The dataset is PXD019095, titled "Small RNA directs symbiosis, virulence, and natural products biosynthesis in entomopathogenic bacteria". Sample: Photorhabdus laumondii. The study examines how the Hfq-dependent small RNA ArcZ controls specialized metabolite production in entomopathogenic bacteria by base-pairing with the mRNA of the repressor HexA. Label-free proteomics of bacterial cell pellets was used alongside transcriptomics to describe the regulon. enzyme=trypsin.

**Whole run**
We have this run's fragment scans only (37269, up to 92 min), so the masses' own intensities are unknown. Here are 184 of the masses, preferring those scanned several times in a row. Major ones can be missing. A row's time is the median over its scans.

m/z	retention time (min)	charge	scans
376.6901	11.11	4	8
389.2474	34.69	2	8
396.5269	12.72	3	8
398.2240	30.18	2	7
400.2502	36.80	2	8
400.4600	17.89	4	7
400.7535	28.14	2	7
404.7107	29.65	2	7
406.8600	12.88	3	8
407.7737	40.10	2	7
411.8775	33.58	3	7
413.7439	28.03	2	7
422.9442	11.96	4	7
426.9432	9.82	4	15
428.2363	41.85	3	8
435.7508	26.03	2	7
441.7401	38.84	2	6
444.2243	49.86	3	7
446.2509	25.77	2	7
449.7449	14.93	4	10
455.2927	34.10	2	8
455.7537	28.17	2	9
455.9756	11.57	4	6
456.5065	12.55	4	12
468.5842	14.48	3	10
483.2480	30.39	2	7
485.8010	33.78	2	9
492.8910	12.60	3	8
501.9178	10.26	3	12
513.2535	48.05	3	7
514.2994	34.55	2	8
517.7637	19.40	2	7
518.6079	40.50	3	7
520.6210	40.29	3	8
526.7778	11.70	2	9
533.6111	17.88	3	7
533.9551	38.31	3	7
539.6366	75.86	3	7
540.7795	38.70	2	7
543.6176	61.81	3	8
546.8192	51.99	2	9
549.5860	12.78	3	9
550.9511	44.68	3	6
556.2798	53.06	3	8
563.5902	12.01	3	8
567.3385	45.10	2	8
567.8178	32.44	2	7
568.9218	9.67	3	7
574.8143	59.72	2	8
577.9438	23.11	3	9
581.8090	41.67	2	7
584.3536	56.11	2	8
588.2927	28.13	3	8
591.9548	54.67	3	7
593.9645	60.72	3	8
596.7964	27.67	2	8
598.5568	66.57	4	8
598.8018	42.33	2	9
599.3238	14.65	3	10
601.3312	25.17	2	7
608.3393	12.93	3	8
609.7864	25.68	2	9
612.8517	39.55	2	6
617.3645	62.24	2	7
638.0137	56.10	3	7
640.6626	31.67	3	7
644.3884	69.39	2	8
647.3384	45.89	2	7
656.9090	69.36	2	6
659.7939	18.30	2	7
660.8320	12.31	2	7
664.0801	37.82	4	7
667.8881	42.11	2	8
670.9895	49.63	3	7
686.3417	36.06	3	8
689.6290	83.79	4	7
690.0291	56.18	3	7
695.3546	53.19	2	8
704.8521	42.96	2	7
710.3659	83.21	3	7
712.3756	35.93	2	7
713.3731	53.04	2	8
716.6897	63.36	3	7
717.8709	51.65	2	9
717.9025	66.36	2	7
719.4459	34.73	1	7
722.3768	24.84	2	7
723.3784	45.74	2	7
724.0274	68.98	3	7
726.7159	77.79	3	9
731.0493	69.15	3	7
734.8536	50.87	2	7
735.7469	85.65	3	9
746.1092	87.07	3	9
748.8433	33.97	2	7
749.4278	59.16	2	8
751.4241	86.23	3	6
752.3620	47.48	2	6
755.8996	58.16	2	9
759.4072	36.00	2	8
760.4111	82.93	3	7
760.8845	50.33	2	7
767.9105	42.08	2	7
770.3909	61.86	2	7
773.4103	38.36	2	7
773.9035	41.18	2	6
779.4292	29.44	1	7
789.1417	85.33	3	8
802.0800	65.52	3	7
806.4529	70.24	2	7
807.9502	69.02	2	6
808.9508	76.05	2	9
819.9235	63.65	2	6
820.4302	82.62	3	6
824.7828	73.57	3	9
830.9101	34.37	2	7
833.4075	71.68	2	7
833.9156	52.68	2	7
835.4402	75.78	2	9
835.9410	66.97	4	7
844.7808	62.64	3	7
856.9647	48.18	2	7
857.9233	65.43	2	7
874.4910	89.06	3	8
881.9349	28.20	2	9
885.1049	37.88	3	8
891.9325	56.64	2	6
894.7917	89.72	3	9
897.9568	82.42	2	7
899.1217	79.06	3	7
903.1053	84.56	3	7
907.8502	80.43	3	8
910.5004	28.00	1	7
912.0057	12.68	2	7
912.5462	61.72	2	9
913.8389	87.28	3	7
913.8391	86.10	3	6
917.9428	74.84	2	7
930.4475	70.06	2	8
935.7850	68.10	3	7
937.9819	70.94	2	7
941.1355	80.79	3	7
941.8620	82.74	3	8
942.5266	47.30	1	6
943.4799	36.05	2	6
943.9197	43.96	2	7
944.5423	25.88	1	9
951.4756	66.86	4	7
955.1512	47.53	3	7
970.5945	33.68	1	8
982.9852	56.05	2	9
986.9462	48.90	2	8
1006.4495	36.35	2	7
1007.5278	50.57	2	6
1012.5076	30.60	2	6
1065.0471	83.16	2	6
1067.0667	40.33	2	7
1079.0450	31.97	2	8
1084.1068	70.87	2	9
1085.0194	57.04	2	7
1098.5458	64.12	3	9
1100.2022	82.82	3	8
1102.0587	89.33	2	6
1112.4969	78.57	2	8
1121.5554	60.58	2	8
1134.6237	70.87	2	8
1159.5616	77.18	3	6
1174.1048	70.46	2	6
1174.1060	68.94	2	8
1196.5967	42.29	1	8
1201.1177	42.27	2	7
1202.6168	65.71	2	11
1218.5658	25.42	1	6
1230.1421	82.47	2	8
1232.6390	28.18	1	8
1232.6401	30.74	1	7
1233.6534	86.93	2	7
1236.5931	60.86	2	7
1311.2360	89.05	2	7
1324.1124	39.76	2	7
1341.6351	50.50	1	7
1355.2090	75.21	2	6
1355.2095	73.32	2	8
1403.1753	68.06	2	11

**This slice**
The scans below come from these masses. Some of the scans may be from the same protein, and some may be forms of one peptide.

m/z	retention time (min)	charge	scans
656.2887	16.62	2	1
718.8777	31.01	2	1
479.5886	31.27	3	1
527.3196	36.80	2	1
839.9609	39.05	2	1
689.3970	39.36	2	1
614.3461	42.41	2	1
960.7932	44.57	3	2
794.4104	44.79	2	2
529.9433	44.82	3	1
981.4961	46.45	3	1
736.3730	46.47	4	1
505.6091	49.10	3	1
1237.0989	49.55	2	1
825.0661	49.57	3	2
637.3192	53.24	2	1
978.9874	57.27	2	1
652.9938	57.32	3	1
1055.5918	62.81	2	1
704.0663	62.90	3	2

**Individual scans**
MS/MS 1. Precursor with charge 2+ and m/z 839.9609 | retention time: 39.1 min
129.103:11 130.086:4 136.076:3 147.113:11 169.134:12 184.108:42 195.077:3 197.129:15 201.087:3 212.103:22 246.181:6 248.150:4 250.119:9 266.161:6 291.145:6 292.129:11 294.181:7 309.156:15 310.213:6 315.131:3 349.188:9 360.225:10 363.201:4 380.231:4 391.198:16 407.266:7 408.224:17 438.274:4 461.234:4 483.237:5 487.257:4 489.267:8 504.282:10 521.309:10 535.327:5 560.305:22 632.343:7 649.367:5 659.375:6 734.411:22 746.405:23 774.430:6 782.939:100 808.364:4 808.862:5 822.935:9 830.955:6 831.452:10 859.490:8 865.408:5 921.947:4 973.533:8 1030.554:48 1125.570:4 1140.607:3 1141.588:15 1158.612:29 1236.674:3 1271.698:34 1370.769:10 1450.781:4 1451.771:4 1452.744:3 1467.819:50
Candidate: NPPVLQGNISVAENVK, probability 99%
Protein: Iron-regulated protein (GPY51_00955, A0A6L9JE22)
Annotated peaks: 129.103 -> y1-H2O | 130.086 -> y1-NH3 | 147.113 -> y1 | 169.134 -> internal PV-CO | 184.108 -> a2 | 195.077 -> b2-NH3 | 197.129 -> internal PV | 201.087 -> internal AE | 212.103 -> b2 | 246.181 -> y2 | 291.145 -> b3-H2O | 292.129 -> b3-NH3 | 294.181 -> internal PPV | 309.156 -> b3 | 310.213 -> internal PVL | 315.131 -> internal AEN | 360.225 -> y3 | 380.231 -> a4 | 391.198 -> b4-NH3 | 407.266 -> internal PPVL | 408.224 -> b4 | 438.274 -> internal PVLQ | 489.267 -> y4 | 504.282 -> b5-NH3 | 521.309 -> b5 | 535.327 -> internal PPVLQ | 560.305 -> y5 | 632.343 -> b6-NH3 | 649.367 -> b6 | 659.375 -> y6 | 734.411 -> y14++ | 746.405 -> y7 | 774.430 -> y15-NH3++ | 782.939 -> y15++ | 830.955 -> precursor-H2O++ | 831.452 -> precursor-NH3++ | 859.490 -> y8 | 973.533 -> y9 | 1030.554 -> y10 | 1140.607 -> y11-H2O | 1141.588 -> y11-NH3 | 1158.612 -> y11 | 1271.698 -> y12 | 1370.769 -> y13 | 1450.781 -> y14-NH3 | 1451.771 -> y14-NH3 isotope | 1467.819 -> y14

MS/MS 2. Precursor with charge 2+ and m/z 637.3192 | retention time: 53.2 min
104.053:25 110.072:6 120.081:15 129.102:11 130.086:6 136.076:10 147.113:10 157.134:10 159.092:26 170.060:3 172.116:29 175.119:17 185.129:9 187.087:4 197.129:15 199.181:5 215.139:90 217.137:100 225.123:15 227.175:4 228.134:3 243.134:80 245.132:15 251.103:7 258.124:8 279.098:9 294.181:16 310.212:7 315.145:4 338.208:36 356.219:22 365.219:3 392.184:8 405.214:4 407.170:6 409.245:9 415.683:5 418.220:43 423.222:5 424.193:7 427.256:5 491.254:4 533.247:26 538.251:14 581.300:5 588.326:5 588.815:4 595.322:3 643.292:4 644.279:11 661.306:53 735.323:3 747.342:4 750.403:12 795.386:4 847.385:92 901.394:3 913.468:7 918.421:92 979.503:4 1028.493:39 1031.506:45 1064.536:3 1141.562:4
Candidate: ELLAWQDGWR, probability 99%
Protein: Iron-regulated protein (GPY51_00955, A0A6L9JE22)
Annotated peaks: 157.134 -> internal LA-CO | 159.092 -> imm(W) | 175.119 -> y1 | 185.129 -> internal LA | 199.181 -> internal LL-CO | 215.139 -> a2 | 225.123 -> b2-H2O | 227.175 -> internal LL | 243.134 -> b2 | 258.124 -> internal AW | 315.145 -> internal WQ | 338.208 -> b3-H2O | 356.219 -> b3 | 409.245 -> b4-H2O | 415.683 -> y6-NH3++ | 418.220 -> y3 | 424.193 -> y6++ | 427.256 -> b4 | 533.247 -> y4 | 595.322 -> b5-H2O | 643.292 -> y5-H2O | 644.279 -> y5-NH3 | 661.306 -> y5 | 847.385 -> y6 | 901.394 -> y7-NH3 | 918.421 -> y7 | 1031.506 -> y8
Another precursor seems to contribute: MINYLVDEFK/2 at m/z 636.32, with 147.113 -> y1 | 245.132 -> b2 | 294.181 -> y2 | 423.222 -> y3 | 538.251 -> y4 | 750.403 -> y6 | 913.468 -> y7

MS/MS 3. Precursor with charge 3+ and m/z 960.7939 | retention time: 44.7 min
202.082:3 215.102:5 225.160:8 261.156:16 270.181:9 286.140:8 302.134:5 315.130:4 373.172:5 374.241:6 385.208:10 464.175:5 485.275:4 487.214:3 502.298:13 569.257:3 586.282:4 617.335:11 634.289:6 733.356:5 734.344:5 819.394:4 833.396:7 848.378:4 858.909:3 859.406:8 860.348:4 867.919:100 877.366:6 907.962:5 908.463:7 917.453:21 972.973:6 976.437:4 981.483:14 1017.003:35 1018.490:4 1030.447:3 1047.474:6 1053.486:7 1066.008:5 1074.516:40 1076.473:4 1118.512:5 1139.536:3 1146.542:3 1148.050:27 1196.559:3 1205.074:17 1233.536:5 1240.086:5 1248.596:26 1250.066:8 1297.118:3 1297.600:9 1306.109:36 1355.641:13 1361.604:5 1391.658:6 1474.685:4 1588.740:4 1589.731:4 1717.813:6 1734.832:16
Candidate: VAVDSNFDAQVPGLREEGYTDDQLNK, probability 99%
Protein: Killer protein of pyocin s3 (GPY51_16160, A0A6L9JUP4)
Annotated peaks: 202.082 -> internal SN | 215.102 -> internal VD | 261.156 -> y2 | 270.181 -> b3 | 286.140 -> internal AVD | 302.134 -> internal VDS | 315.130 -> internal DAQ | 373.172 -> internal AVDS | 374.241 -> y3 | 385.208 -> b4 | 464.175 -> internal DSNF | 485.275 -> y4-NH3 | 502.298 -> y4 | 569.257 -> b6-NH3 | 586.282 -> b6 | 733.356 -> b7 | 734.344 -> y12++ | 819.394 -> y14++ | 833.396 -> y7 | 848.378 -> b8 | 858.909 -> y15-H2O++ | 859.406 -> y15-NH3++ | 867.919 -> y15++ | 917.453 -> y16++ | 972.973 -> y17-NH3++ | 981.483 -> y17++ | 1017.003 -> y18++ | 1030.447 -> b10-NH3 | 1047.474 -> b10 | 1053.486 -> y9 | 1066.008 -> b20-H2O++ | 1074.516 -> y19++ | 1139.536 -> y20-NH3++ | 1146.542 -> b11 | 1148.050 -> y20++ | 1196.559 -> y21-NH3++ | 1205.074 -> y21++ | 1240.086 -> y22-NH3++ | 1248.596 -> y22++ | 1297.600 -> y23-NH3++ | 1306.109 -> y23++ | 1355.641 -> y24++ | 1717.813 -> y15-NH3 | 1734.832 -> y15

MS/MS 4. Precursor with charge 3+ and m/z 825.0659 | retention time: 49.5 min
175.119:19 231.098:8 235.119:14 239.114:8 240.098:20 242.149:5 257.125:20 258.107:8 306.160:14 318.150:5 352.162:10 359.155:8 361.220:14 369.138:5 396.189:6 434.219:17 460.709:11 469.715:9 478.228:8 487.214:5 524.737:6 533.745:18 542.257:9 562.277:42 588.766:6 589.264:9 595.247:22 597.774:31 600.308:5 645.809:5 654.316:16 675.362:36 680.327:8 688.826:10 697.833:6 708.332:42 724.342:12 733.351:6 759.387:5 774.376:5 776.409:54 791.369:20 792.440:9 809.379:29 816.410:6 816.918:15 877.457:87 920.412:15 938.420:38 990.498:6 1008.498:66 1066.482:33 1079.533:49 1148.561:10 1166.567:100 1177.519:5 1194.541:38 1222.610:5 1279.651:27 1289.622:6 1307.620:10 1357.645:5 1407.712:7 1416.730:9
Candidate: DVHGGEITEQQLSAMTTIQQMR, probability 99%
Protein: Iron-regulated protein (GPY51_00955, A0A6L9JE22)
Annotated peaks: 175.119 -> y1 | 231.098 -> internal TE | 240.098 -> internal EQ-H2O | 242.149 -> internal QL | 257.125 -> internal QQ | 258.107 -> internal EQ | 306.160 -> y2 | 352.162 -> b3 | 359.155 -> internal TEQ | 396.189 -> b8-H2O++ | 434.219 -> y3 | 460.709 -> b9-H2O++ | 469.715 -> b9++ | 487.214 -> internal TEQQ | 524.737 -> b10-H2O++ | 533.745 -> b10++ | 562.277 -> y4 | 588.766 -> b11-H2O++ | 589.264 -> b11-NH3++ | 595.247 -> b6 | 597.774 -> b11++ | 645.809 -> b12-NH3++ | 654.316 -> b12++ | 675.362 -> y5 | 680.327 -> a7 | 688.826 -> b13-H2O++ | 697.833 -> b13++ | 708.332 -> b7 | 724.342 -> b14-H2O++ | 733.351 -> b14++ | 759.387 -> y6-NH3 | 776.409 -> y6 | 791.369 -> b8-H2O | 809.379 -> b8 | 877.457 -> y7 | 920.412 -> b9-H2O | 938.420 -> b9 | 1008.498 -> y8 | 1066.482 -> b10 | 1079.533 -> y9 | 1148.561 -> y10-H2O | 1166.567 -> y10 | 1177.519 -> b11-NH3 | 1194.541 -> b11 | 1279.651 -> y11 | 1289.622 -> b12-H2O | 1307.620 -> b12 | 1407.712 -> y12

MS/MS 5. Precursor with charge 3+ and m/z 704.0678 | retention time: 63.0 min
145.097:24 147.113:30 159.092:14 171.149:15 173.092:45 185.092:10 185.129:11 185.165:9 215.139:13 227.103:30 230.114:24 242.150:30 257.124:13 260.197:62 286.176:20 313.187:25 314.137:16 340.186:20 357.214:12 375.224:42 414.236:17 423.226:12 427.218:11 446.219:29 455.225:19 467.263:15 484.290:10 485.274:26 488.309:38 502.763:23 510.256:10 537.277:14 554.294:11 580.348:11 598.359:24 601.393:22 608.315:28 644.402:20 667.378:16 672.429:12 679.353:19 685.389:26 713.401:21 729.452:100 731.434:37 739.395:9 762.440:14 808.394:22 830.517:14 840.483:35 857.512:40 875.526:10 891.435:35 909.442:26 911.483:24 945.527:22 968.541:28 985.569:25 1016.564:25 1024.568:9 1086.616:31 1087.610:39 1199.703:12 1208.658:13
Candidate: TALQALSPELTQQGAIIDLK, probability 90%
Protein: Iron-regulated protein (GPY51_00955, A0A6L9JE22)
Annotated peaks: 145.097 -> a2 | 147.113 -> y1 | 173.092 -> b2 | 185.092 -> internal SP | 185.129 -> internal AL | 215.139 -> internal LT | 227.103 -> internal PE | 230.114 -> internal TQ | 242.150 -> internal LQ | 257.124 -> internal QQ | 260.197 -> y2 | 286.176 -> b3 | 313.187 -> internal ALQ | 314.137 -> internal SPE | 340.186 -> internal PEL | 357.214 -> y3-H2O | 375.224 -> y3 | 414.236 -> b4 | 427.218 -> internal LSPE | 467.263 -> b5-H2O | 485.274 -> b5 | 488.309 -> y4 | 580.348 -> b6-H2O | 598.359 -> b6 | 601.393 -> y5 | 667.378 -> b7-H2O | 672.429 -> y6 | 685.389 -> b7 | 713.401 -> y13++ | 729.452 -> y7 | 840.483 -> y8-NH3 | 857.512 -> y8 | 911.483 -> b9 | 968.541 -> y9-NH3 | 985.569 -> y9 | 1024.568 -> b10 | 1086.616 -> y10 | 1087.610 -> y10 isotope | 1199.703 -> y11

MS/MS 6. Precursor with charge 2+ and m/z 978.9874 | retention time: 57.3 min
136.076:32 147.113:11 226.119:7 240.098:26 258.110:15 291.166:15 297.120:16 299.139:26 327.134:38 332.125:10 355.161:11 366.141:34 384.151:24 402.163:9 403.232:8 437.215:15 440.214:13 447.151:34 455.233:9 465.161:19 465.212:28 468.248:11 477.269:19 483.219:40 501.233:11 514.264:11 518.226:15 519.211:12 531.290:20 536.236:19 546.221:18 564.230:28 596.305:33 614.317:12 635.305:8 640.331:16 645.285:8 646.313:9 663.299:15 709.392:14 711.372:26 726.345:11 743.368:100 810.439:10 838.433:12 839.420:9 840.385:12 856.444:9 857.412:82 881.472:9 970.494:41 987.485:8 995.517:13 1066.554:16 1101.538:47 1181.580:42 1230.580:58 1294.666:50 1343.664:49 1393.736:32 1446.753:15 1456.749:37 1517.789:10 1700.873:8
Candidate: EQGSVLLEMINPDQQQK, probability 99%
Protein: Iron-regulated protein (GPY51_00955, A0A6L9JE22)
Annotated peaks: 147.113 -> y1 | 240.098 -> b2-H2O | 258.110 -> b2 | 297.120 -> b3-H2O | 327.134 -> internal NPD | 384.151 -> b4-H2O | 402.163 -> b4 | 403.232 -> y3 | 440.214 -> internal INPD | 483.219 -> b5-H2O | 501.233 -> b5 | 514.264 -> y4-NH3 | 531.290 -> y4 | 596.305 -> b6-H2O | 614.317 -> b6 | 646.313 -> y5 | 709.392 -> b7-H2O | 726.345 -> y6-NH3 | 743.368 -> y6 | 838.433 -> b8-H2O | 839.420 -> b8-NH3 | 840.385 -> y7-NH3 | 856.444 -> b8 | 857.412 -> y7 | 970.494 -> y8 | 987.485 -> b9 | 1101.538 -> y9 | 1230.580 -> y10 | 1343.664 -> y11 | 1456.749 -> y12
Another precursor seems to contribute: EGYDVVIDANAVAYSVSGK/2 at m/z 978.98, with 291.166 -> y3 | 465.161 -> b4 | 477.269 -> y5 | 564.230 -> b5 | 640.331 -> y6 | 663.299 -> b6 | 711.372 -> y7 | 810.439 -> y8 | 881.472 -> y9 | 995.517 -> y10 | 1066.554 -> y11 | 1181.580 -> y12 | 1294.666 -> y13 | 1393.736 -> y14

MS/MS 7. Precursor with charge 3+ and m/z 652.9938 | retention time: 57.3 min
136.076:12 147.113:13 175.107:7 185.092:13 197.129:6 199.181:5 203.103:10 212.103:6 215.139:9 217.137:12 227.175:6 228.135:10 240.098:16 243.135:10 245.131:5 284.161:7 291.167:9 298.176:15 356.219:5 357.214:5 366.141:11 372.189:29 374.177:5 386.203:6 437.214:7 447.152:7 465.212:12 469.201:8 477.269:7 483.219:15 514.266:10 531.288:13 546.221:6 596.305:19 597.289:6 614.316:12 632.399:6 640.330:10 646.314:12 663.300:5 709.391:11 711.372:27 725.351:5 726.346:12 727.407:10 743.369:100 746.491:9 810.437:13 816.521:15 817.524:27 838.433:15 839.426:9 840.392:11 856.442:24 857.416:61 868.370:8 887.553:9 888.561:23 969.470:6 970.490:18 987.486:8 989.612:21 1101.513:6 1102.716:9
The same neutral mass as scan 6, at another charge and at about the same time. Recurring here: scan 6's b8, b9, y1, y4, y5, y6, y7 and y8.
Candidate: EQGSVLLEMINPDQQQK, probability 99%
Protein: Iron-regulated protein (GPY51_00955, A0A6L9JE22)
Annotated peaks: 147.113 -> y1 | 199.181 -> internal LL-CO | 212.103 -> internal NP | 215.139 -> internal LE-CO | 217.137 -> internal MI-CO | 227.175 -> internal LL | 228.135 -> internal IN | 240.098 -> b2-H2O | 243.135 -> internal LE | 245.131 -> internal MI | 356.219 -> internal LLE | 357.214 -> internal GSVL | 372.189 -> y6++ | 374.177 -> internal LEM | 386.203 -> y3-NH3 | 469.201 -> internal PDQQ | 483.219 -> b5-H2O | 514.266 -> y4-NH3 | 531.288 -> y4 | 596.305 -> b6-H2O | 597.289 -> b6-NH3 | 614.316 -> b6 | 646.314 -> y5 | 709.391 -> b7-H2O | 725.351 -> y6-H2O | 726.346 -> y6-NH3 | 727.407 -> b7 | 743.369 -> y6 | 838.433 -> b8-H2O | 839.426 -> b8-NH3 | 840.392 -> y7-NH3 | 856.442 -> b8 | 857.416 -> y7 | 969.470 -> b9-H2O | 970.490 -> y8 | 987.486 -> b9

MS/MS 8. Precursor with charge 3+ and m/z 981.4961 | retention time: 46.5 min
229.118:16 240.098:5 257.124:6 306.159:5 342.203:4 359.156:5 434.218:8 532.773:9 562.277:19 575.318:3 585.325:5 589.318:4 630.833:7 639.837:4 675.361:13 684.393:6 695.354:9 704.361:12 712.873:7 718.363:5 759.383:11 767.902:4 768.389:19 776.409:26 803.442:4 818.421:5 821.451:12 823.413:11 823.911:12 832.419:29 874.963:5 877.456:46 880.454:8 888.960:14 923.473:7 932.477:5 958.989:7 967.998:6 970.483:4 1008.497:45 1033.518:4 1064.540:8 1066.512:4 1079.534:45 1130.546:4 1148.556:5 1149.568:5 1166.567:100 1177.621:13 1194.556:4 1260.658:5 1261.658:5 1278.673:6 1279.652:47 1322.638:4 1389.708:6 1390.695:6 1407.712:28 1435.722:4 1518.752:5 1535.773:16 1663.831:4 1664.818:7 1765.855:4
Compared with scan 4, the neutral mass is about 469.29 Da heavier. Recurring here: that scan's y4, y5, y6, y7, y8, y9, y10 and y11. Shifted by that mass: that scan's b3 to 821.451 (b7 here), b6 to 1064.540 (b10 here), b7 to 1177.621 (b11 here), b8 to 1278.673 (b12 here), b9 to 1407.712 (b13 here).
Candidate: EVIKDVHGGEITEQQLSAMTTIQQMR, probability 99%
Protein: Iron-regulated protein (GPY51_00955, A0A6L9JE22)
Annotated peaks: 229.118 -> b2 | 257.124 -> internal QQ | 306.159 -> y2 | 342.203 -> b3 | 359.156 -> internal TEQ | 434.218 -> y3 | 532.773 -> b10++ | 562.277 -> y4 | 585.325 -> b5 | 589.318 -> b11++ | 630.833 -> b12-H2O++ | 639.837 -> b12++ | 675.361 -> y5 | 684.393 -> b6 | 695.354 -> b13-H2O++ | 704.361 -> b13++ | 759.383 -> y6-NH3 | 768.389 -> b14++ | 776.409 -> y6 | 803.442 -> b7-H2O | 821.451 -> b7 | 823.413 -> b15-H2O++ | 823.911 -> b15-NH3++ | 832.419 -> b15++ | 877.456 -> y7 | 880.454 -> b16-NH3++ | 888.960 -> b16++ | 923.473 -> b17-H2O++ | 932.477 -> b17++ | 958.989 -> b18-H2O++ | 967.998 -> b18++ | 1008.497 -> y8 | 1033.518 -> b19++ | 1064.540 -> b10 | 1079.534 -> y9 | 1148.556 -> y10-H2O | 1149.568 -> y10-H2O isotope | 1166.567 -> y10 | 1177.621 -> b11 | 1260.658 -> b12-H2O | 1261.658 -> b12-H2O isotope | 1278.673 -> b12 | 1279.652 -> y11 | 1389.708 -> b13-H2O | 1390.695 -> b13-NH3 | 1407.712 -> b13 | 1518.752 -> b14-NH3 | 1535.773 -> b14 | 1663.831 -> b15 | 1664.818 -> y14 | 1765.855 -> y15

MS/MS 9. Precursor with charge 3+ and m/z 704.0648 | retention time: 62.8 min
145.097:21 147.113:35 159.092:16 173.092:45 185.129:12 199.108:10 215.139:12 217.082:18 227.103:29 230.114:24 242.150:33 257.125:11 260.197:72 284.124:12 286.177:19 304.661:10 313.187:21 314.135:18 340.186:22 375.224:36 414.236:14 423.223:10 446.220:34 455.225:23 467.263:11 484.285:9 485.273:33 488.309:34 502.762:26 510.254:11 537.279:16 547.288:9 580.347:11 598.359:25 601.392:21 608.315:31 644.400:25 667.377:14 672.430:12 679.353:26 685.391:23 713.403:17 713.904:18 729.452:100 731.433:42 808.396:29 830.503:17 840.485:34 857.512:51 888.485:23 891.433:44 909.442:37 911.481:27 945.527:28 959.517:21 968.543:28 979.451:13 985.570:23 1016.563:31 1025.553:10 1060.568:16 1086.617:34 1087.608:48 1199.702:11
Same precursor as scan 5 and at about the same time. Recurring here: scan 5's y5, y6, y7, y8, y9, y10, y11 and y13++.
Candidate: TALQALSPELTQQGAIIDLK, probability 99%
Protein: Iron-regulated protein (GPY51_00955, A0A6L9JE22)
Annotated peaks: 145.097 -> a2 | 147.113 -> y1 | 173.092 -> b2 | 185.129 -> internal AL | 199.108 -> internal PE-CO | 215.139 -> internal LT | 227.103 -> internal PE | 230.114 -> internal TQ | 242.150 -> internal LQ | 257.125 -> internal QQ | 260.197 -> y2 | 286.177 -> b3 | 313.187 -> internal ALQ | 314.135 -> internal SPE | 340.186 -> internal PEL | 375.224 -> y3 | 414.236 -> b4 | 467.263 -> b5-H2O | 484.285 -> y9-H2O++ | 485.273 -> b5 | 488.309 -> y4 | 580.347 -> b6-H2O | 598.359 -> b6 | 601.392 -> y5 | 667.377 -> b7-H2O | 672.430 -> y6 | 685.391 -> b7 | 713.403 -> y13++ | 713.904 -> y13++ isotope | 729.452 -> y7 | 840.485 -> y8-NH3 | 857.512 -> y8 | 911.481 -> b9 | 968.543 -> y9-NH3 | 985.570 -> y9 | 1086.617 -> y10 | 1199.702 -> y11

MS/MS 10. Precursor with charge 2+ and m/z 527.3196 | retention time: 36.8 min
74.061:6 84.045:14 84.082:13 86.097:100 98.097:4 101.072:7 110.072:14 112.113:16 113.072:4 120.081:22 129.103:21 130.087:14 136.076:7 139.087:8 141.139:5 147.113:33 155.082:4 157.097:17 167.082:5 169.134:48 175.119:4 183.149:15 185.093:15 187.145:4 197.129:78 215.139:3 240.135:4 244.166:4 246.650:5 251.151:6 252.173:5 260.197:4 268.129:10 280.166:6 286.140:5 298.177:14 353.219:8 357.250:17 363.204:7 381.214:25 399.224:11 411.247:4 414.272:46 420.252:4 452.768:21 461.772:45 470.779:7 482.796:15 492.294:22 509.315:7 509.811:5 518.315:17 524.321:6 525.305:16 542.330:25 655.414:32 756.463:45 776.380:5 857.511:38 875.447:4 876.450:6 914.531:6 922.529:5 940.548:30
Candidate: unknown

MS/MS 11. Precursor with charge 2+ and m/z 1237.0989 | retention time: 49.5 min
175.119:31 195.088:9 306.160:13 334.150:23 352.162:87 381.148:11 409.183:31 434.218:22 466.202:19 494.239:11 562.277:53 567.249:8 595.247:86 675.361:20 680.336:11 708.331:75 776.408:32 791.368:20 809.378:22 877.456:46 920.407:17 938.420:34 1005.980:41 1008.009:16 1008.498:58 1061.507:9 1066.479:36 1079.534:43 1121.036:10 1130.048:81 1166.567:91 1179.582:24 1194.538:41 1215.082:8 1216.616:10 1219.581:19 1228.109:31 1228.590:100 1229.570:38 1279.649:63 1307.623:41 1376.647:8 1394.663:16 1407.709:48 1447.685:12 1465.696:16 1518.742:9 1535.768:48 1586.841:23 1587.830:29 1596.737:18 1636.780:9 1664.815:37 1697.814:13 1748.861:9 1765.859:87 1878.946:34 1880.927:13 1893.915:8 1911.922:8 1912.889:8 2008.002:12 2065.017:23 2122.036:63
Same neutral mass as scan 4, in a different charge state and at about the same time. Shared peaks include scan 4's y5, y6, y7, y8, y9, y10, y11 and y12.
Candidate: DVHGGEITEQQLSAMTTIQQMR, probability 99%
Protein: Iron-regulated protein (GPY51_00955, A0A6L9JE22)
Annotated peaks: 175.119 -> y1 | 195.088 -> internal HG | 306.160 -> y2 | 334.150 -> b3-H2O | 352.162 -> b3 | 381.148 -> internal HGGE | 409.183 -> b4 | 434.218 -> y3 | 466.202 -> b5 | 562.277 -> y4 | 567.249 -> a6 | 595.247 -> b6 | 675.361 -> y5 | 680.336 -> a7 | 708.331 -> b7 | 776.408 -> y6 | 791.368 -> b8-H2O | 809.378 -> b8 | 877.456 -> y7 | 920.407 -> b9-H2O | 938.420 -> b9 | 1008.498 -> y8 | 1066.479 -> b10 | 1079.534 -> y9 | 1121.036 -> y20-H2O++ | 1130.048 -> y20++ | 1166.567 -> y10 | 1179.582 -> y21++ | 1194.538 -> b11 | 1228.590 -> precursor-NH3++ | 1279.649 -> y11 | 1307.623 -> b12 | 1376.647 -> b13-H2O | 1394.663 -> b13 | 1407.709 -> y12 | 1447.685 -> b14-H2O | 1465.696 -> b14 | 1518.742 -> y13-NH3 | 1535.768 -> y13 | 1596.737 -> b15 | 1664.815 -> y14 | 1765.859 -> y15 | 1878.946 -> y16 | 1893.915 -> b18-H2O | 1911.922 -> b18 | 2008.002 -> y17 | 2065.017 -> y18 | 2122.036 -> y19

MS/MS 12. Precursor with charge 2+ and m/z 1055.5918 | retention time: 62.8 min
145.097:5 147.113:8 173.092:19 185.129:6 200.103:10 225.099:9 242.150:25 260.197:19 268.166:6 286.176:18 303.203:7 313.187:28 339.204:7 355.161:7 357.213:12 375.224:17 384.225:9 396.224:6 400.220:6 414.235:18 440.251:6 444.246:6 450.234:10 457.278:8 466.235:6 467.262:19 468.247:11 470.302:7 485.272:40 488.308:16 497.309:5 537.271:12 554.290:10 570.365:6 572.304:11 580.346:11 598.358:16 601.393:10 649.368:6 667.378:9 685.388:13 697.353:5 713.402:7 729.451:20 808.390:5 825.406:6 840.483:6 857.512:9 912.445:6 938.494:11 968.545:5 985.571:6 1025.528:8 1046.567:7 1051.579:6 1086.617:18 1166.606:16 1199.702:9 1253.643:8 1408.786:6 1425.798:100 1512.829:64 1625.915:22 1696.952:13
The same neutral mass as scan 9, in a different charge state and at about the same time. The peaks in common include scan 9's y4, y5, y7, y8, y9, y10, y11 and y13++.
Candidate: TALQALSPELTQQGAIIDLK, probability 99%
Protein: Iron-regulated protein (GPY51_00955, A0A6L9JE22)
Annotated peaks: 145.097 -> a2 | 147.113 -> y1 | 173.092 -> b2 | 185.129 -> internal AL | 200.103 -> internal QA | 242.150 -> internal LQ | 260.197 -> y2 | 268.166 -> b3-H2O | 286.176 -> b3 | 313.187 -> internal ALQ | 357.213 -> y3-H2O | 375.224 -> y3 | 384.225 -> internal ALQA | 396.224 -> b4-H2O | 400.220 -> internal QALS | 414.235 -> b4 | 457.278 -> a5 | 467.262 -> b5-H2O | 468.247 -> b5-NH3 | 470.302 -> y4-H2O | 485.272 -> b5 | 488.308 -> y4 | 570.365 -> a6 | 580.346 -> b6-H2O | 598.358 -> b6 | 601.393 -> y5 | 667.378 -> b7-H2O | 685.388 -> b7 | 697.353 -> internal PELTQQ | 713.402 -> y13++ | 729.451 -> y7 | 840.483 -> y8-NH3 | 857.512 -> y8 | 968.545 -> y9-NH3 | 985.571 -> y9 | 1086.617 -> y10 | 1199.702 -> y11 | 1425.798 -> y13 | 1512.829 -> y14 | 1625.915 -> y15 | 1696.952 -> y16

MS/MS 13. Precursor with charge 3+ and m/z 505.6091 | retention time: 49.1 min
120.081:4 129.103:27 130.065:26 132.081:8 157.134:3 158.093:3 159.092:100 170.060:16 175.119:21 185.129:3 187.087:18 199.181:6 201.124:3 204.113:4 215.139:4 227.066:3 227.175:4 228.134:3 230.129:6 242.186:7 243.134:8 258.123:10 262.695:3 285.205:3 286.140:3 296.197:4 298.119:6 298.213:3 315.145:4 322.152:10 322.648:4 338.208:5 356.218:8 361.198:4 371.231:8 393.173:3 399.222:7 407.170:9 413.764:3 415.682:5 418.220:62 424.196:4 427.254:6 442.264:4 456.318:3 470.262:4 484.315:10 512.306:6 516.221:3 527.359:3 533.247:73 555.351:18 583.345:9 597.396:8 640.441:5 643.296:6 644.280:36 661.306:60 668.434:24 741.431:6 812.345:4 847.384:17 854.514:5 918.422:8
Against scan 2, the neutral mass is about 241.18 Da heavier. Shared peaks include that scan's y1, y3, y4, y5, y6, y6++ and y7. Moved by the same mass: scan 2's b2 to 484.315 (b4 here), b3 to 597.396 (b5 here), b4 to 668.434 (b6 here).
Candidate: IKELLAWQDGWR, probability 99%
Protein: Iron-regulated protein (GPY51_00955, A0A6L9JE22)
Annotated peaks: 157.134 -> internal LA-CO | 158.093 -> y1-NH3 | 159.092 -> imm(W) | 175.119 -> y1 | 185.129 -> internal LA | 199.181 -> internal LL-CO | 215.139 -> internal EL-CO | 227.175 -> internal LL | 242.186 -> b2 | 243.134 -> internal EL | 258.123 -> y4-H2O++ | 298.213 -> internal LLA | 315.145 -> internal WQ | 322.152 -> y5-H2O++ | 322.648 -> y5-H2O++ isotope | 338.208 -> internal ELL-H2O | 356.218 -> internal ELL | 361.198 -> y2 | 371.231 -> b3 | 415.682 -> y6-NH3++ | 418.220 -> y3 | 424.196 -> y6++ | 427.254 -> internal ELLA | 456.318 -> a4 | 484.315 -> b4 | 516.221 -> y4-NH3 | 533.247 -> y4 | 597.396 -> b5 | 640.441 -> a6 | 643.296 -> y5-H2O | 644.280 -> y5-NH3 | 661.306 -> y5 | 668.434 -> b6 | 847.384 -> y6 | 854.514 -> b7 | 918.422 -> y7

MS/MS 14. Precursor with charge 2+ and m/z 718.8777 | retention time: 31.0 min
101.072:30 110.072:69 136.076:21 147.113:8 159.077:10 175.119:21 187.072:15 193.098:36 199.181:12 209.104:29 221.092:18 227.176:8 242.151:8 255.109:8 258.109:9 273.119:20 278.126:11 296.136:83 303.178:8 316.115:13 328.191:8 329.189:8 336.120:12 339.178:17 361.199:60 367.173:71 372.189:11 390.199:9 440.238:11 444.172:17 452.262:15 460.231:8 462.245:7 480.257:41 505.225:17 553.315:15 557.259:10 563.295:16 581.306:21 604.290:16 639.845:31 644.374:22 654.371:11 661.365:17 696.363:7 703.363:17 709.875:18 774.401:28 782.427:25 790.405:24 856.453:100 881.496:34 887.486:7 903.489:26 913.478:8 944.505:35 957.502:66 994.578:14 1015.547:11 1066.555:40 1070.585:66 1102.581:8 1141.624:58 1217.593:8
Candidate: TGHALTPDELINR, probability 99%
Protein: Iron-regulated protein (GPY51_00955, A0A6L9JE22)
Annotated peaks: 110.072 -> imm(H) | 159.077 -> b2 | 175.119 -> y1 | 199.181 -> internal LI-CO | 209.104 -> internal HA | 227.176 -> internal LI | 278.126 -> b3-H2O | 296.136 -> b3 | 339.178 -> a4 | 367.173 -> b4 | 452.262 -> a5 | 462.245 -> b5-H2O | 480.257 -> b5 | 553.315 -> a6 | 563.295 -> b6-H2O | 581.306 -> b6 | 639.845 -> y11++ | 644.374 -> y5 | 709.875 -> precursor-H2O++ | 856.453 -> y7 | 957.502 -> y8 | 1070.585 -> y9 | 1141.624 -> y10
Another precursor seems to contribute: GYDSAGLAVVDNEK/2 at m/z 719.35, with 147.113 -> y1 | 221.092 -> b2 | 336.120 -> b3 | 390.199 -> y3 | 505.225 -> y4 | 604.290 -> y5 | 703.363 -> y6 | 774.401 -> y7 | 887.486 -> y8 | 944.505 -> y9 | 1015.547 -> y10 | 1102.581 -> y11 | 1217.593 -> y12

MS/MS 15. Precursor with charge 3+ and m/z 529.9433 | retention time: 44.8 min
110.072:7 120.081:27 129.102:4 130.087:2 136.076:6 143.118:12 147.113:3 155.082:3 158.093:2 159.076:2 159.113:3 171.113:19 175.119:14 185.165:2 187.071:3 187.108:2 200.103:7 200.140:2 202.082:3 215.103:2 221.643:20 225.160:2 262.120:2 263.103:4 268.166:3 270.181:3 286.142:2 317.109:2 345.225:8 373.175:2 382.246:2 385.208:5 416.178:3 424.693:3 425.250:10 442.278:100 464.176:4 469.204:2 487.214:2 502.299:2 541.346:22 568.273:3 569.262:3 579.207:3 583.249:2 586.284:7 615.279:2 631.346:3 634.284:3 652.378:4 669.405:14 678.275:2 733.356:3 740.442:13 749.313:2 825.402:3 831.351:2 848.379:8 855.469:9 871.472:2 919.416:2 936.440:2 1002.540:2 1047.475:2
Relative to scan 3, this peptide measures about 1292.55 Da lighter. Shared peaks include scan 3's b3, b4, b6, b7, b8 and b10. Shifted by that mass, divided by the ion's charge: that scan's y15 to 442.278 (y4 here), y15++ to 221.643 (y4++ here).
Candidate: VAVDSNFDAQVPGLR, probability 99%
Protein: Killer protein of pyocin s3 (GPY51_16160, A0A6L9JUP4)
Annotated peaks: 120.081 -> imm(F) | 143.118 -> a2 | 155.082 -> internal PG | 158.093 -> y1-NH3 | 159.076 -> internal DA-CO | 171.113 -> b2 | 175.119 -> y1 | 187.071 -> internal DA | 187.108 -> internal VD-CO | 200.103 -> internal AQ | 202.082 -> internal SN | 215.103 -> internal VD | 221.643 -> y4++ | 262.120 -> internal NF | 263.103 -> internal FD | 268.166 -> internal PGL | 270.181 -> b3 | 286.142 -> internal AVD | 317.109 -> internal DSN | 345.225 -> y3 | 373.175 -> internal AVDS | 385.208 -> b4 | 416.178 -> internal VDSN | 425.250 -> y4-NH3 | 442.278 -> y4 | 464.176 -> internal DSNF | 541.346 -> y5 | 568.273 -> b6-H2O | 569.262 -> b6-NH3 | 586.284 -> b6 | 652.378 -> y6-NH3 | 669.405 -> y6 | 733.356 -> b7 | 740.442 -> y7 | 831.351 -> b8-NH3 | 848.379 -> b8 | 855.469 -> y8 | 919.416 -> b9 | 1002.540 -> y9 | 1047.475 -> b10

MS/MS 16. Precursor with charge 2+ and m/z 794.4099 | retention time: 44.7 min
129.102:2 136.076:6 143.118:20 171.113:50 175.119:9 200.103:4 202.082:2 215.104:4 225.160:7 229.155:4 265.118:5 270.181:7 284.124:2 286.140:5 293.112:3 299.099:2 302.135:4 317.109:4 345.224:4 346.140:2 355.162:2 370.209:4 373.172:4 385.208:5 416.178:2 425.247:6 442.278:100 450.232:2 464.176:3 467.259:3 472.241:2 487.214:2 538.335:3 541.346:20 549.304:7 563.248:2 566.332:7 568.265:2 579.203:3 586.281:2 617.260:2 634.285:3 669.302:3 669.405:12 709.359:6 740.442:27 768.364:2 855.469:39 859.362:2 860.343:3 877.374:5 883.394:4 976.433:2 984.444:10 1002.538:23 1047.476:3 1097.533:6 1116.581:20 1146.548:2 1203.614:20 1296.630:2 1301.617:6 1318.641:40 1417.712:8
Same neutral mass as scan 15, at another charge and at about the same time. Recurring here: scan 15's y1, y3, y4, y5, y6, y7, y8 and y9.
Candidate: VAVDSNFDAQVPGLR, probability 99%
Protein: Killer protein of pyocin s3 (GPY51_16160, A0A6L9JUP4)
Annotated peaks: 143.118 -> a2 | 171.113 -> b2 | 175.119 -> y1 | 200.103 -> internal AQ | 202.082 -> internal SN | 215.104 -> internal VD | 270.181 -> b3 | 284.124 -> internal VDS-H2O | 286.140 -> internal AVD | 299.099 -> internal DSN-H2O | 302.135 -> internal VDS | 317.109 -> internal DSN | 345.224 -> y3 | 373.172 -> internal AVDS | 385.208 -> b4 | 416.178 -> internal VDSN | 425.247 -> y4-NH3 | 442.278 -> y4 | 464.176 -> internal DSNF | 472.241 -> b5 | 541.346 -> y5 | 586.281 -> b6 | 669.405 -> y6 | 709.359 -> y13++ | 740.442 -> y7 | 855.469 -> y8 | 1002.538 -> y9 | 1047.476 -> b10 | 1116.581 -> y10 | 1146.548 -> b11 | 1203.614 -> y11 | 1301.617 -> y12-NH3 | 1318.641 -> y12 | 1417.712 -> y13

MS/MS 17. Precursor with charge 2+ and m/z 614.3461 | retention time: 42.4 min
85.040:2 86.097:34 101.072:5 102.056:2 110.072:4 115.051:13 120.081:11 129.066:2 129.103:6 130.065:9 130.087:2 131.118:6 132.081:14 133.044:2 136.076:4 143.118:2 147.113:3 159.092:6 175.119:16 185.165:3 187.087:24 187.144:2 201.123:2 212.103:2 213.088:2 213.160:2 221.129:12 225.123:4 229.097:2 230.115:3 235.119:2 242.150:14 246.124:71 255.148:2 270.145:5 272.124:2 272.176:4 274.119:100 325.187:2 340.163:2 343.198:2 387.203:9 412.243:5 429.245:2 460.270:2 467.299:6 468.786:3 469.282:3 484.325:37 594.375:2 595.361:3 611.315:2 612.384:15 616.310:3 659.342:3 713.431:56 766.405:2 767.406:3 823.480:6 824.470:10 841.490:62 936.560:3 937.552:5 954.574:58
Candidate: SWLQTQPIVR, probability 99%
Protein: Iron-regulated protein (GPY51_00955, A0A6L9JE22)
Annotated peaks: 86.097 -> imm(L/I) | 101.072 -> imm(Q) | 159.092 -> imm(W) | 175.119 -> y1 | 185.165 -> internal IV-CO | 212.103 -> internal QT-H2O | 213.160 -> internal IV | 230.115 -> internal QT | 242.150 -> internal LQ | 246.124 -> a2 | 274.119 -> b2 | 325.187 -> internal LQT-H2O | 343.198 -> internal LQT | 387.203 -> b3 | 412.243 -> y7-H2O++ | 467.299 -> y4-NH3 | 468.786 -> y8-H2O++ | 469.282 -> y8-NH3++ | 484.325 -> y4 | 595.361 -> y5-NH3 | 612.384 -> y5 | 616.310 -> b5 | 713.431 -> y6 | 823.480 -> y7-H2O | 824.470 -> y7-NH3 | 841.490 -> y7 | 936.560 -> y8-H2O | 937.552 -> y8-NH3 | 954.574 -> y8

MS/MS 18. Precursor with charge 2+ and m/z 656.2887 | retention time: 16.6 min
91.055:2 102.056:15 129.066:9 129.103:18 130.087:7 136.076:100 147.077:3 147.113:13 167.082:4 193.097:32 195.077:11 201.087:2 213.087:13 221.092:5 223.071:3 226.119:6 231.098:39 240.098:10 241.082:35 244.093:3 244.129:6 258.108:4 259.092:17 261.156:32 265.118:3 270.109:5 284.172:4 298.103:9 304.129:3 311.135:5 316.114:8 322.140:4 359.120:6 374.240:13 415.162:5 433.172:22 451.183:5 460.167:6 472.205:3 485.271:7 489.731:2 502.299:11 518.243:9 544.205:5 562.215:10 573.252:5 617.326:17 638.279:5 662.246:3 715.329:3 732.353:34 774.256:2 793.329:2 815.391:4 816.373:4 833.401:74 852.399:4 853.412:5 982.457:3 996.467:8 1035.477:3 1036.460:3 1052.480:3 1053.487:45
Against scan 3, the neutral mass is about 1568.80 Da lighter. Recurring here: scan 3's y2, y3, y4, y7 and y9.
Candidate: EEGYTDDQLNK, probability 99%
Protein: Killer protein of pyocin s3 (GPY51_16160, A0A6L9JUP4)
Annotated peaks: 102.056 -> a1 | 129.103 -> y1-H2O | 130.087 -> y1-NH3 | 136.076 -> imm(Y) | 147.113 -> y1 | 193.097 -> internal GY-CO | 221.092 -> internal GY | 231.098 -> a2 | 241.082 -> b2-H2O | 244.093 -> internal DQ | 244.129 -> y2-NH3 | 259.092 -> b2 | 261.156 -> y2 | 265.118 -> internal YT | 298.103 -> b3-H2O | 304.129 -> internal GYT-H2O | 316.114 -> b3 | 322.140 -> internal GYT | 359.120 -> internal DDQ | 374.240 -> y3 | 451.183 -> internal EGYT | 460.167 -> internal TDDQ | 472.205 -> internal DDQL | 485.271 -> y4-NH3 | 489.731 -> y8-H2O++ | 502.299 -> y4 | 518.243 -> y9-H2O++ | 562.215 -> b5-H2O | 617.326 -> y5 | 715.329 -> y6-NH3 | 732.353 -> y6 | 815.391 -> y7-H2O | 816.373 -> y7-NH3 | 833.401 -> y7 | 996.467 -> y8 | 1035.477 -> y9-H2O | 1036.460 -> y9-NH3 | 1053.487 -> y9

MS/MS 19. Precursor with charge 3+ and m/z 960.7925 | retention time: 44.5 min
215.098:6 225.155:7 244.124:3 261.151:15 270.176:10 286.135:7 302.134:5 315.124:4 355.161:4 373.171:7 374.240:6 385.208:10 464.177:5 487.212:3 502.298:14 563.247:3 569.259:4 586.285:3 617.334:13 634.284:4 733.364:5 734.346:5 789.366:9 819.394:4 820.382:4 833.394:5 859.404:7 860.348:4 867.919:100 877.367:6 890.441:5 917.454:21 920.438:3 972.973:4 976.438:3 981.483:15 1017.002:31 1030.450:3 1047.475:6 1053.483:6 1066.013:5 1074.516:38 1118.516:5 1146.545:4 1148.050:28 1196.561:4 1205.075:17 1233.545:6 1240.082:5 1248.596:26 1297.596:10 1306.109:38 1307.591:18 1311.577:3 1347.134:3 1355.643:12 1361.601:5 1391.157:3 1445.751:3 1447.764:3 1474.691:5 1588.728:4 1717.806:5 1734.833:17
The same precursor as scan 3 and at about the same time. Recurring here: that scan's y17++, y18++, y19++, y20++, y21++, y22++, y23++ and y24++.
Candidate: VAVDSNFDAQVPGLREEGYTDDQLNK, probability 99%
Protein: Killer protein of pyocin s3 (GPY51_16160, A0A6L9JUP4)
Annotated peaks: 302.134 -> internal VDS | 373.171 -> internal AVDS | 374.240 -> y3 | 385.208 -> b4 | 464.177 -> internal DSNF | 502.298 -> y4 | 569.259 -> b6-NH3 | 586.285 -> b6 | 734.346 -> y12++ | 819.394 -> y14++ | 833.394 -> y7 | 859.404 -> y15-NH3++ | 867.919 -> y15++ | 917.454 -> y16++ | 972.973 -> y17-NH3++ | 981.483 -> y17++ | 1017.002 -> y18++ | 1030.450 -> b10-NH3 | 1047.475 -> b10 | 1053.483 -> y9 | 1066.013 -> b20-H2O++ | 1074.516 -> y19++ | 1146.545 -> b11 | 1148.050 -> y20++ | 1196.561 -> y21-NH3++ | 1205.075 -> y21++ | 1240.082 -> y22-NH3++ | 1248.596 -> y22++ | 1297.596 -> y23-NH3++ | 1306.109 -> y23++ | 1311.577 -> y11 | 1347.134 -> y24-NH3++ | 1355.643 -> y24++ | 1391.157 -> y25++ | 1717.806 -> y15-NH3 | 1734.833 -> y15

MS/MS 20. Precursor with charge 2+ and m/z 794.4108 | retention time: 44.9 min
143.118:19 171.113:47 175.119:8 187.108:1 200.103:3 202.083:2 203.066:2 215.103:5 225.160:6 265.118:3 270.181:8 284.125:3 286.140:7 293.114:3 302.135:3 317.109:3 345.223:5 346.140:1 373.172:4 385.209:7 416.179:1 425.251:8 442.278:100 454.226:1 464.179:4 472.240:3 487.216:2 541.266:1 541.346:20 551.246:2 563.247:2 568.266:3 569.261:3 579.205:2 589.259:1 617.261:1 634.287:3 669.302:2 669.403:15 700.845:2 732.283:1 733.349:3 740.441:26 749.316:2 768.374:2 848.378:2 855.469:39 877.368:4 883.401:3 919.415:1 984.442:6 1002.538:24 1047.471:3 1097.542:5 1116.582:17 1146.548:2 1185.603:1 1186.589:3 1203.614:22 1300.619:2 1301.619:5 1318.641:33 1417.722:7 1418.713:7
The same neutral mass as scan 15, at another charge and at about the same time. Shared peaks include scan 15's y1, y3, y4, y5, y6, y7, y8 and y9.
Candidate: VAVDSNFDAQVPGLR, probability 99%
Protein: Killer protein of pyocin s3 (GPY51_16160, A0A6L9JUP4)
Annotated peaks: 143.118 -> a2 | 171.113 -> b2 | 175.119 -> y1 | 187.108 -> internal VD-CO | 200.103 -> internal AQ | 202.083 -> internal SN | 203.066 -> internal DS | 215.103 -> internal VD | 270.181 -> b3 | 284.125 -> internal VDS-H2O | 286.140 -> internal AVD | 302.135 -> internal VDS | 317.109 -> internal DSN | 345.223 -> y3 | 373.172 -> internal AVDS | 385.209 -> b4 | 416.179 -> internal VDSN | 425.251 -> y4-NH3 | 442.278 -> y4 | 454.226 -> b5-H2O | 464.179 -> internal DSNF | 472.240 -> b5 | 541.346 -> y5 | 569.261 -> b6-NH3 | 669.403 -> y6 | 700.845 -> y13-NH3++ | 733.349 -> b7 | 740.441 -> y7 | 848.378 -> b8 | 855.469 -> y8 | 919.415 -> b9 | 1002.538 -> y9 | 1047.471 -> b10 | 1116.582 -> y10 | 1146.548 -> b11 | 1185.603 -> y11-H2O | 1186.589 -> y11-NH3 | 1203.614 -> y11 | 1300.619 -> b13 | 1301.619 -> y12-NH3 | 1318.641 -> y12

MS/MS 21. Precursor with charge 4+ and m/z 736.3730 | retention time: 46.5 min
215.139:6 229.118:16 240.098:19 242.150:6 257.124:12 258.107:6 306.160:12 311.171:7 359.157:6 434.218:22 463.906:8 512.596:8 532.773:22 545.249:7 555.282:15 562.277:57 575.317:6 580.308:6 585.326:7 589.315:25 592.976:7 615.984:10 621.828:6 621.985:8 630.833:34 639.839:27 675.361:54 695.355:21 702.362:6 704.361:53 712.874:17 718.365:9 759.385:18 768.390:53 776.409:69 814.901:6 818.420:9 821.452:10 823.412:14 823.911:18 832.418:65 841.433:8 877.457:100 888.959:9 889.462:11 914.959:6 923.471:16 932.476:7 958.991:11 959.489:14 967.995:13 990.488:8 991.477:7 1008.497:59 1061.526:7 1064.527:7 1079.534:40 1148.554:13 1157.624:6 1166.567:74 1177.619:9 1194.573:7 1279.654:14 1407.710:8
Same neutral mass as scan 8, in a different charge state and at about the same time. Shared peaks include scan 8's y4, y5, y6, y7, y8, y9, y10 and y11.
Candidate: EVIKDVHGGEITEQQLSAMTTIQQMR, probability 99%
Protein: Iron-regulated protein (GPY51_00955, A0A6L9JE22)
Annotated peaks: 215.139 -> internal IT | 229.118 -> b2 | 240.098 -> internal EQ-H2O | 242.150 -> internal QL | 257.124 -> internal QQ | 258.107 -> internal EQ | 306.160 -> y2 | 359.157 -> internal TEQ | 434.218 -> y3 | 512.596 -> b14+++ | 532.773 -> b10++ | 545.249 -> y4-NH3 | 555.282 -> b15+++ | 562.277 -> y4 | 580.308 -> b11-H2O++ | 585.326 -> b5 | 589.315 -> b11++ | 592.976 -> b16+++ | 621.985 -> b17+++ | 630.833 -> b12-H2O++ | 639.839 -> b12++ | 675.361 -> y5 | 695.355 -> b13-H2O++ | 704.361 -> b13++ | 759.385 -> y6-NH3 | 768.390 -> b14++ | 776.409 -> y6 | 821.452 -> b7 | 823.412 -> b15-H2O++ | 823.911 -> b15-NH3++ | 832.418 -> b15++ | 877.457 -> y7 | 888.959 -> b16++ | 889.462 -> b16++ isotope | 932.476 -> b17++ | 958.991 -> b18-H2O++ | 959.489 -> b18-NH3++ | 967.995 -> b18++ | 990.488 -> y8-H2O | 991.477 -> y8-NH3 | 1008.497 -> y8 | 1061.526 -> y19++ | 1079.534 -> y9 | 1148.554 -> y10-H2O | 1166.567 -> y10 | 1177.619 -> b11 | 1279.654 -> y11 | 1407.710 -> b13

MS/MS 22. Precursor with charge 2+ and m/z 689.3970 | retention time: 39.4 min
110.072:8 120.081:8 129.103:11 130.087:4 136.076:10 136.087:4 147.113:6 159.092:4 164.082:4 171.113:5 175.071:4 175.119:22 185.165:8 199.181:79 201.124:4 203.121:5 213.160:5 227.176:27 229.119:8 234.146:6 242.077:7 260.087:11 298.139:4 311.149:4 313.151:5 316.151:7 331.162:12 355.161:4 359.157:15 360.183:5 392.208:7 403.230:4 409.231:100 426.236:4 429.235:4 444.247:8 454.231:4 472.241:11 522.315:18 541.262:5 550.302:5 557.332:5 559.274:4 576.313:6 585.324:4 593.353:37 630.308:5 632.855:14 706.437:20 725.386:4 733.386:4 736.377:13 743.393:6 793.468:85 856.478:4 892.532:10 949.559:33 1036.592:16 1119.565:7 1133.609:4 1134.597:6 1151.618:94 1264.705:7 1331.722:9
Candidate: ILN(deam)SGVSIAIPHR, probability 99%
Protein: Killer protein of pyocin s3 (GPY51_16160, A0A6L9JUP4)
Annotated peaks: 110.072 -> imm(H) | 175.119 -> y1 | 199.181 -> a2 | 201.124 -> internal SI | 227.176 -> b2 | 229.119 -> internal LN(deam) | 242.077 -> internal N(deam)SG-H2O | 260.087 -> internal N(deam)SG | 298.139 -> internal LN(deam)S-H2O | 316.151 -> internal LN(deam)S | 331.162 -> internal SGVS | 359.157 -> internal N(deam)SGV | 392.208 -> y3-NH3 | 409.231 -> y3 | 429.235 -> b4 | 522.315 -> y4 | 557.332 -> a6 | 576.313 -> y11++ | 585.324 -> b6 | 593.353 -> y5 | 632.855 -> y12++ | 706.437 -> y6 | 793.468 -> y7 | 856.478 -> b9 | 892.532 -> y8 | 949.559 -> y9 | 1036.592 -> y10 | 1133.609 -> y11-H2O | 1134.597 -> y11-NH3 | 1151.618 -> y11 | 1264.705 -> y12

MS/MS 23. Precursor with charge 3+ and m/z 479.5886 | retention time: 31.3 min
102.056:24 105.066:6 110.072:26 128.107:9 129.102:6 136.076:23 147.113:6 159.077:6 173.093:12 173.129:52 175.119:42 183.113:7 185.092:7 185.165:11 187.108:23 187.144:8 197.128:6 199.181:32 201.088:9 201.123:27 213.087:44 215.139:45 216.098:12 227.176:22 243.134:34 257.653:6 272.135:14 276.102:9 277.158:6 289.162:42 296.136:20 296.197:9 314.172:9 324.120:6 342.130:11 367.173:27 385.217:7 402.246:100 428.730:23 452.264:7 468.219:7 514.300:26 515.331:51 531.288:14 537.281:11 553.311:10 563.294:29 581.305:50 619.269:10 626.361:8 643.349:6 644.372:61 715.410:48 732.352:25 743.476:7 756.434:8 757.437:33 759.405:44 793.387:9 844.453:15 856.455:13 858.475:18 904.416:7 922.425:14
Same neutral mass as scan 14, in a different charge state and at about the same time. The peaks in common include scan 14's b2, b3, b4, b6, y1, y5 and y7.
Candidate: TGHALTPDELINR, probability 99%
Protein: Iron-regulated protein (GPY51_00955, A0A6L9JE22)
Annotated peaks: 102.056 -> imm(E) | 110.072 -> imm(H) | 159.077 -> b2 | 175.119 -> y1 | 185.092 -> internal PD-CO | 187.144 -> internal LT-CO | 197.128 -> internal LT-H2O | 199.181 -> internal LI-CO | 213.087 -> internal PD | 215.139 -> internal LT | 227.176 -> internal LI | 243.134 -> internal EL | 272.135 -> y2-NH3 | 289.162 -> y2 | 296.136 -> b3 | 324.120 -> internal PDE-H2O | 342.130 -> internal PDE | 367.173 -> b4 | 385.217 -> y3-NH3 | 402.246 -> y3 | 428.730 -> y7++ | 515.331 -> y4 | 553.311 -> a6 | 563.294 -> b6-H2O | 581.305 -> b6 | 626.361 -> y5-H2O | 644.372 -> y5 | 759.405 -> y6 | 793.387 -> b8 | 856.455 -> y7 | 904.416 -> b9-H2O | 922.425 -> b9

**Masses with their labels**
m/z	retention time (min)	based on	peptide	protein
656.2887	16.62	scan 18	EEGYTDDQLNK	Killer protein of pyocin s3 (A0A6L9JUP4)
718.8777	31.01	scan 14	TGHALTPDELINR	Iron-regulated protein (A0A6L9JE22)
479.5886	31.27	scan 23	TGHALTPDELINR	Iron-regulated protein (A0A6L9JE22)
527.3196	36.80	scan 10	no label	-
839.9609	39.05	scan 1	NPPVLQGNISVAENVK	Iron-regulated protein (A0A6L9JE22)
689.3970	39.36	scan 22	ILN(deam)SGVSIAIPHR	Killer protein of pyocin s3 (A0A6L9JUP4)
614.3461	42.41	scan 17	SWLQTQPIVR	Iron-regulated protein (A0A6L9JE22)
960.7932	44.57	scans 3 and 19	VAVDSNFDAQVPGLREEGYTDDQLNK	Killer protein of pyocin s3 (A0A6L9JUP4)
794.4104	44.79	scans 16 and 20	VAVDSNFDAQVPGLR	Killer protein of pyocin s3 (A0A6L9JUP4)
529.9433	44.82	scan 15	VAVDSNFDAQVPGLR	Killer protein of pyocin s3 (A0A6L9JUP4)
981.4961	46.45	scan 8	EVIKDVHGGEITEQQLSAMTTIQQMR	Iron-regulated protein (A0A6L9JE22)
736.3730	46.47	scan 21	EVIKDVHGGEITEQQLSAMTTIQQMR	Iron-regulated protein (A0A6L9JE22)
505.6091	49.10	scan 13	IKELLAWQDGWR	Iron-regulated protein (A0A6L9JE22)
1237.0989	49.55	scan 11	DVHGGEITEQQLSAMTTIQQMR	Iron-regulated protein (A0A6L9JE22)
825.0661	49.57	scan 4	DVHGGEITEQQLSAMTTIQQMR	Iron-regulated protein (A0A6L9JE22)
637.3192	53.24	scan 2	ELLAWQDGWR	Iron-regulated protein (A0A6L9JE22)
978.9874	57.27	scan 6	EQGSVLLEMINPDQQQK	Iron-regulated protein (A0A6L9JE22)
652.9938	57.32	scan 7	EQGSVLLEMINPDQQQK	Iron-regulated protein (A0A6L9JE22)
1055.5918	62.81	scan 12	TALQALSPELTQQGAIIDLK	Iron-regulated protein (A0A6L9JE22)
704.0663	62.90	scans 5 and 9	TALQALSPELTQQGAIIDLK	Iron-regulated protein (A0A6L9JE22)

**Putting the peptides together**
- Scans 1, 2, 4, 5, 6, 7, 8, 9, 11, 12, 13, 14, 17, 21 and 23: 9 peptides of Iron-regulated protein (GPY51_00955, A0A6L9JE22). These scans cover residues 34-66, 100-116, 122-131, 135-146, 180-195 and 200-225 of its 296 residues.
- Scans 3, 15, 16, 18, 19, 20 and 22: 4 peptides of Killer protein of pyocin s3 (GPY51_16160, A0A6L9JUP4). These scans cover residues 477-489 and 516-541 of its 557 residues.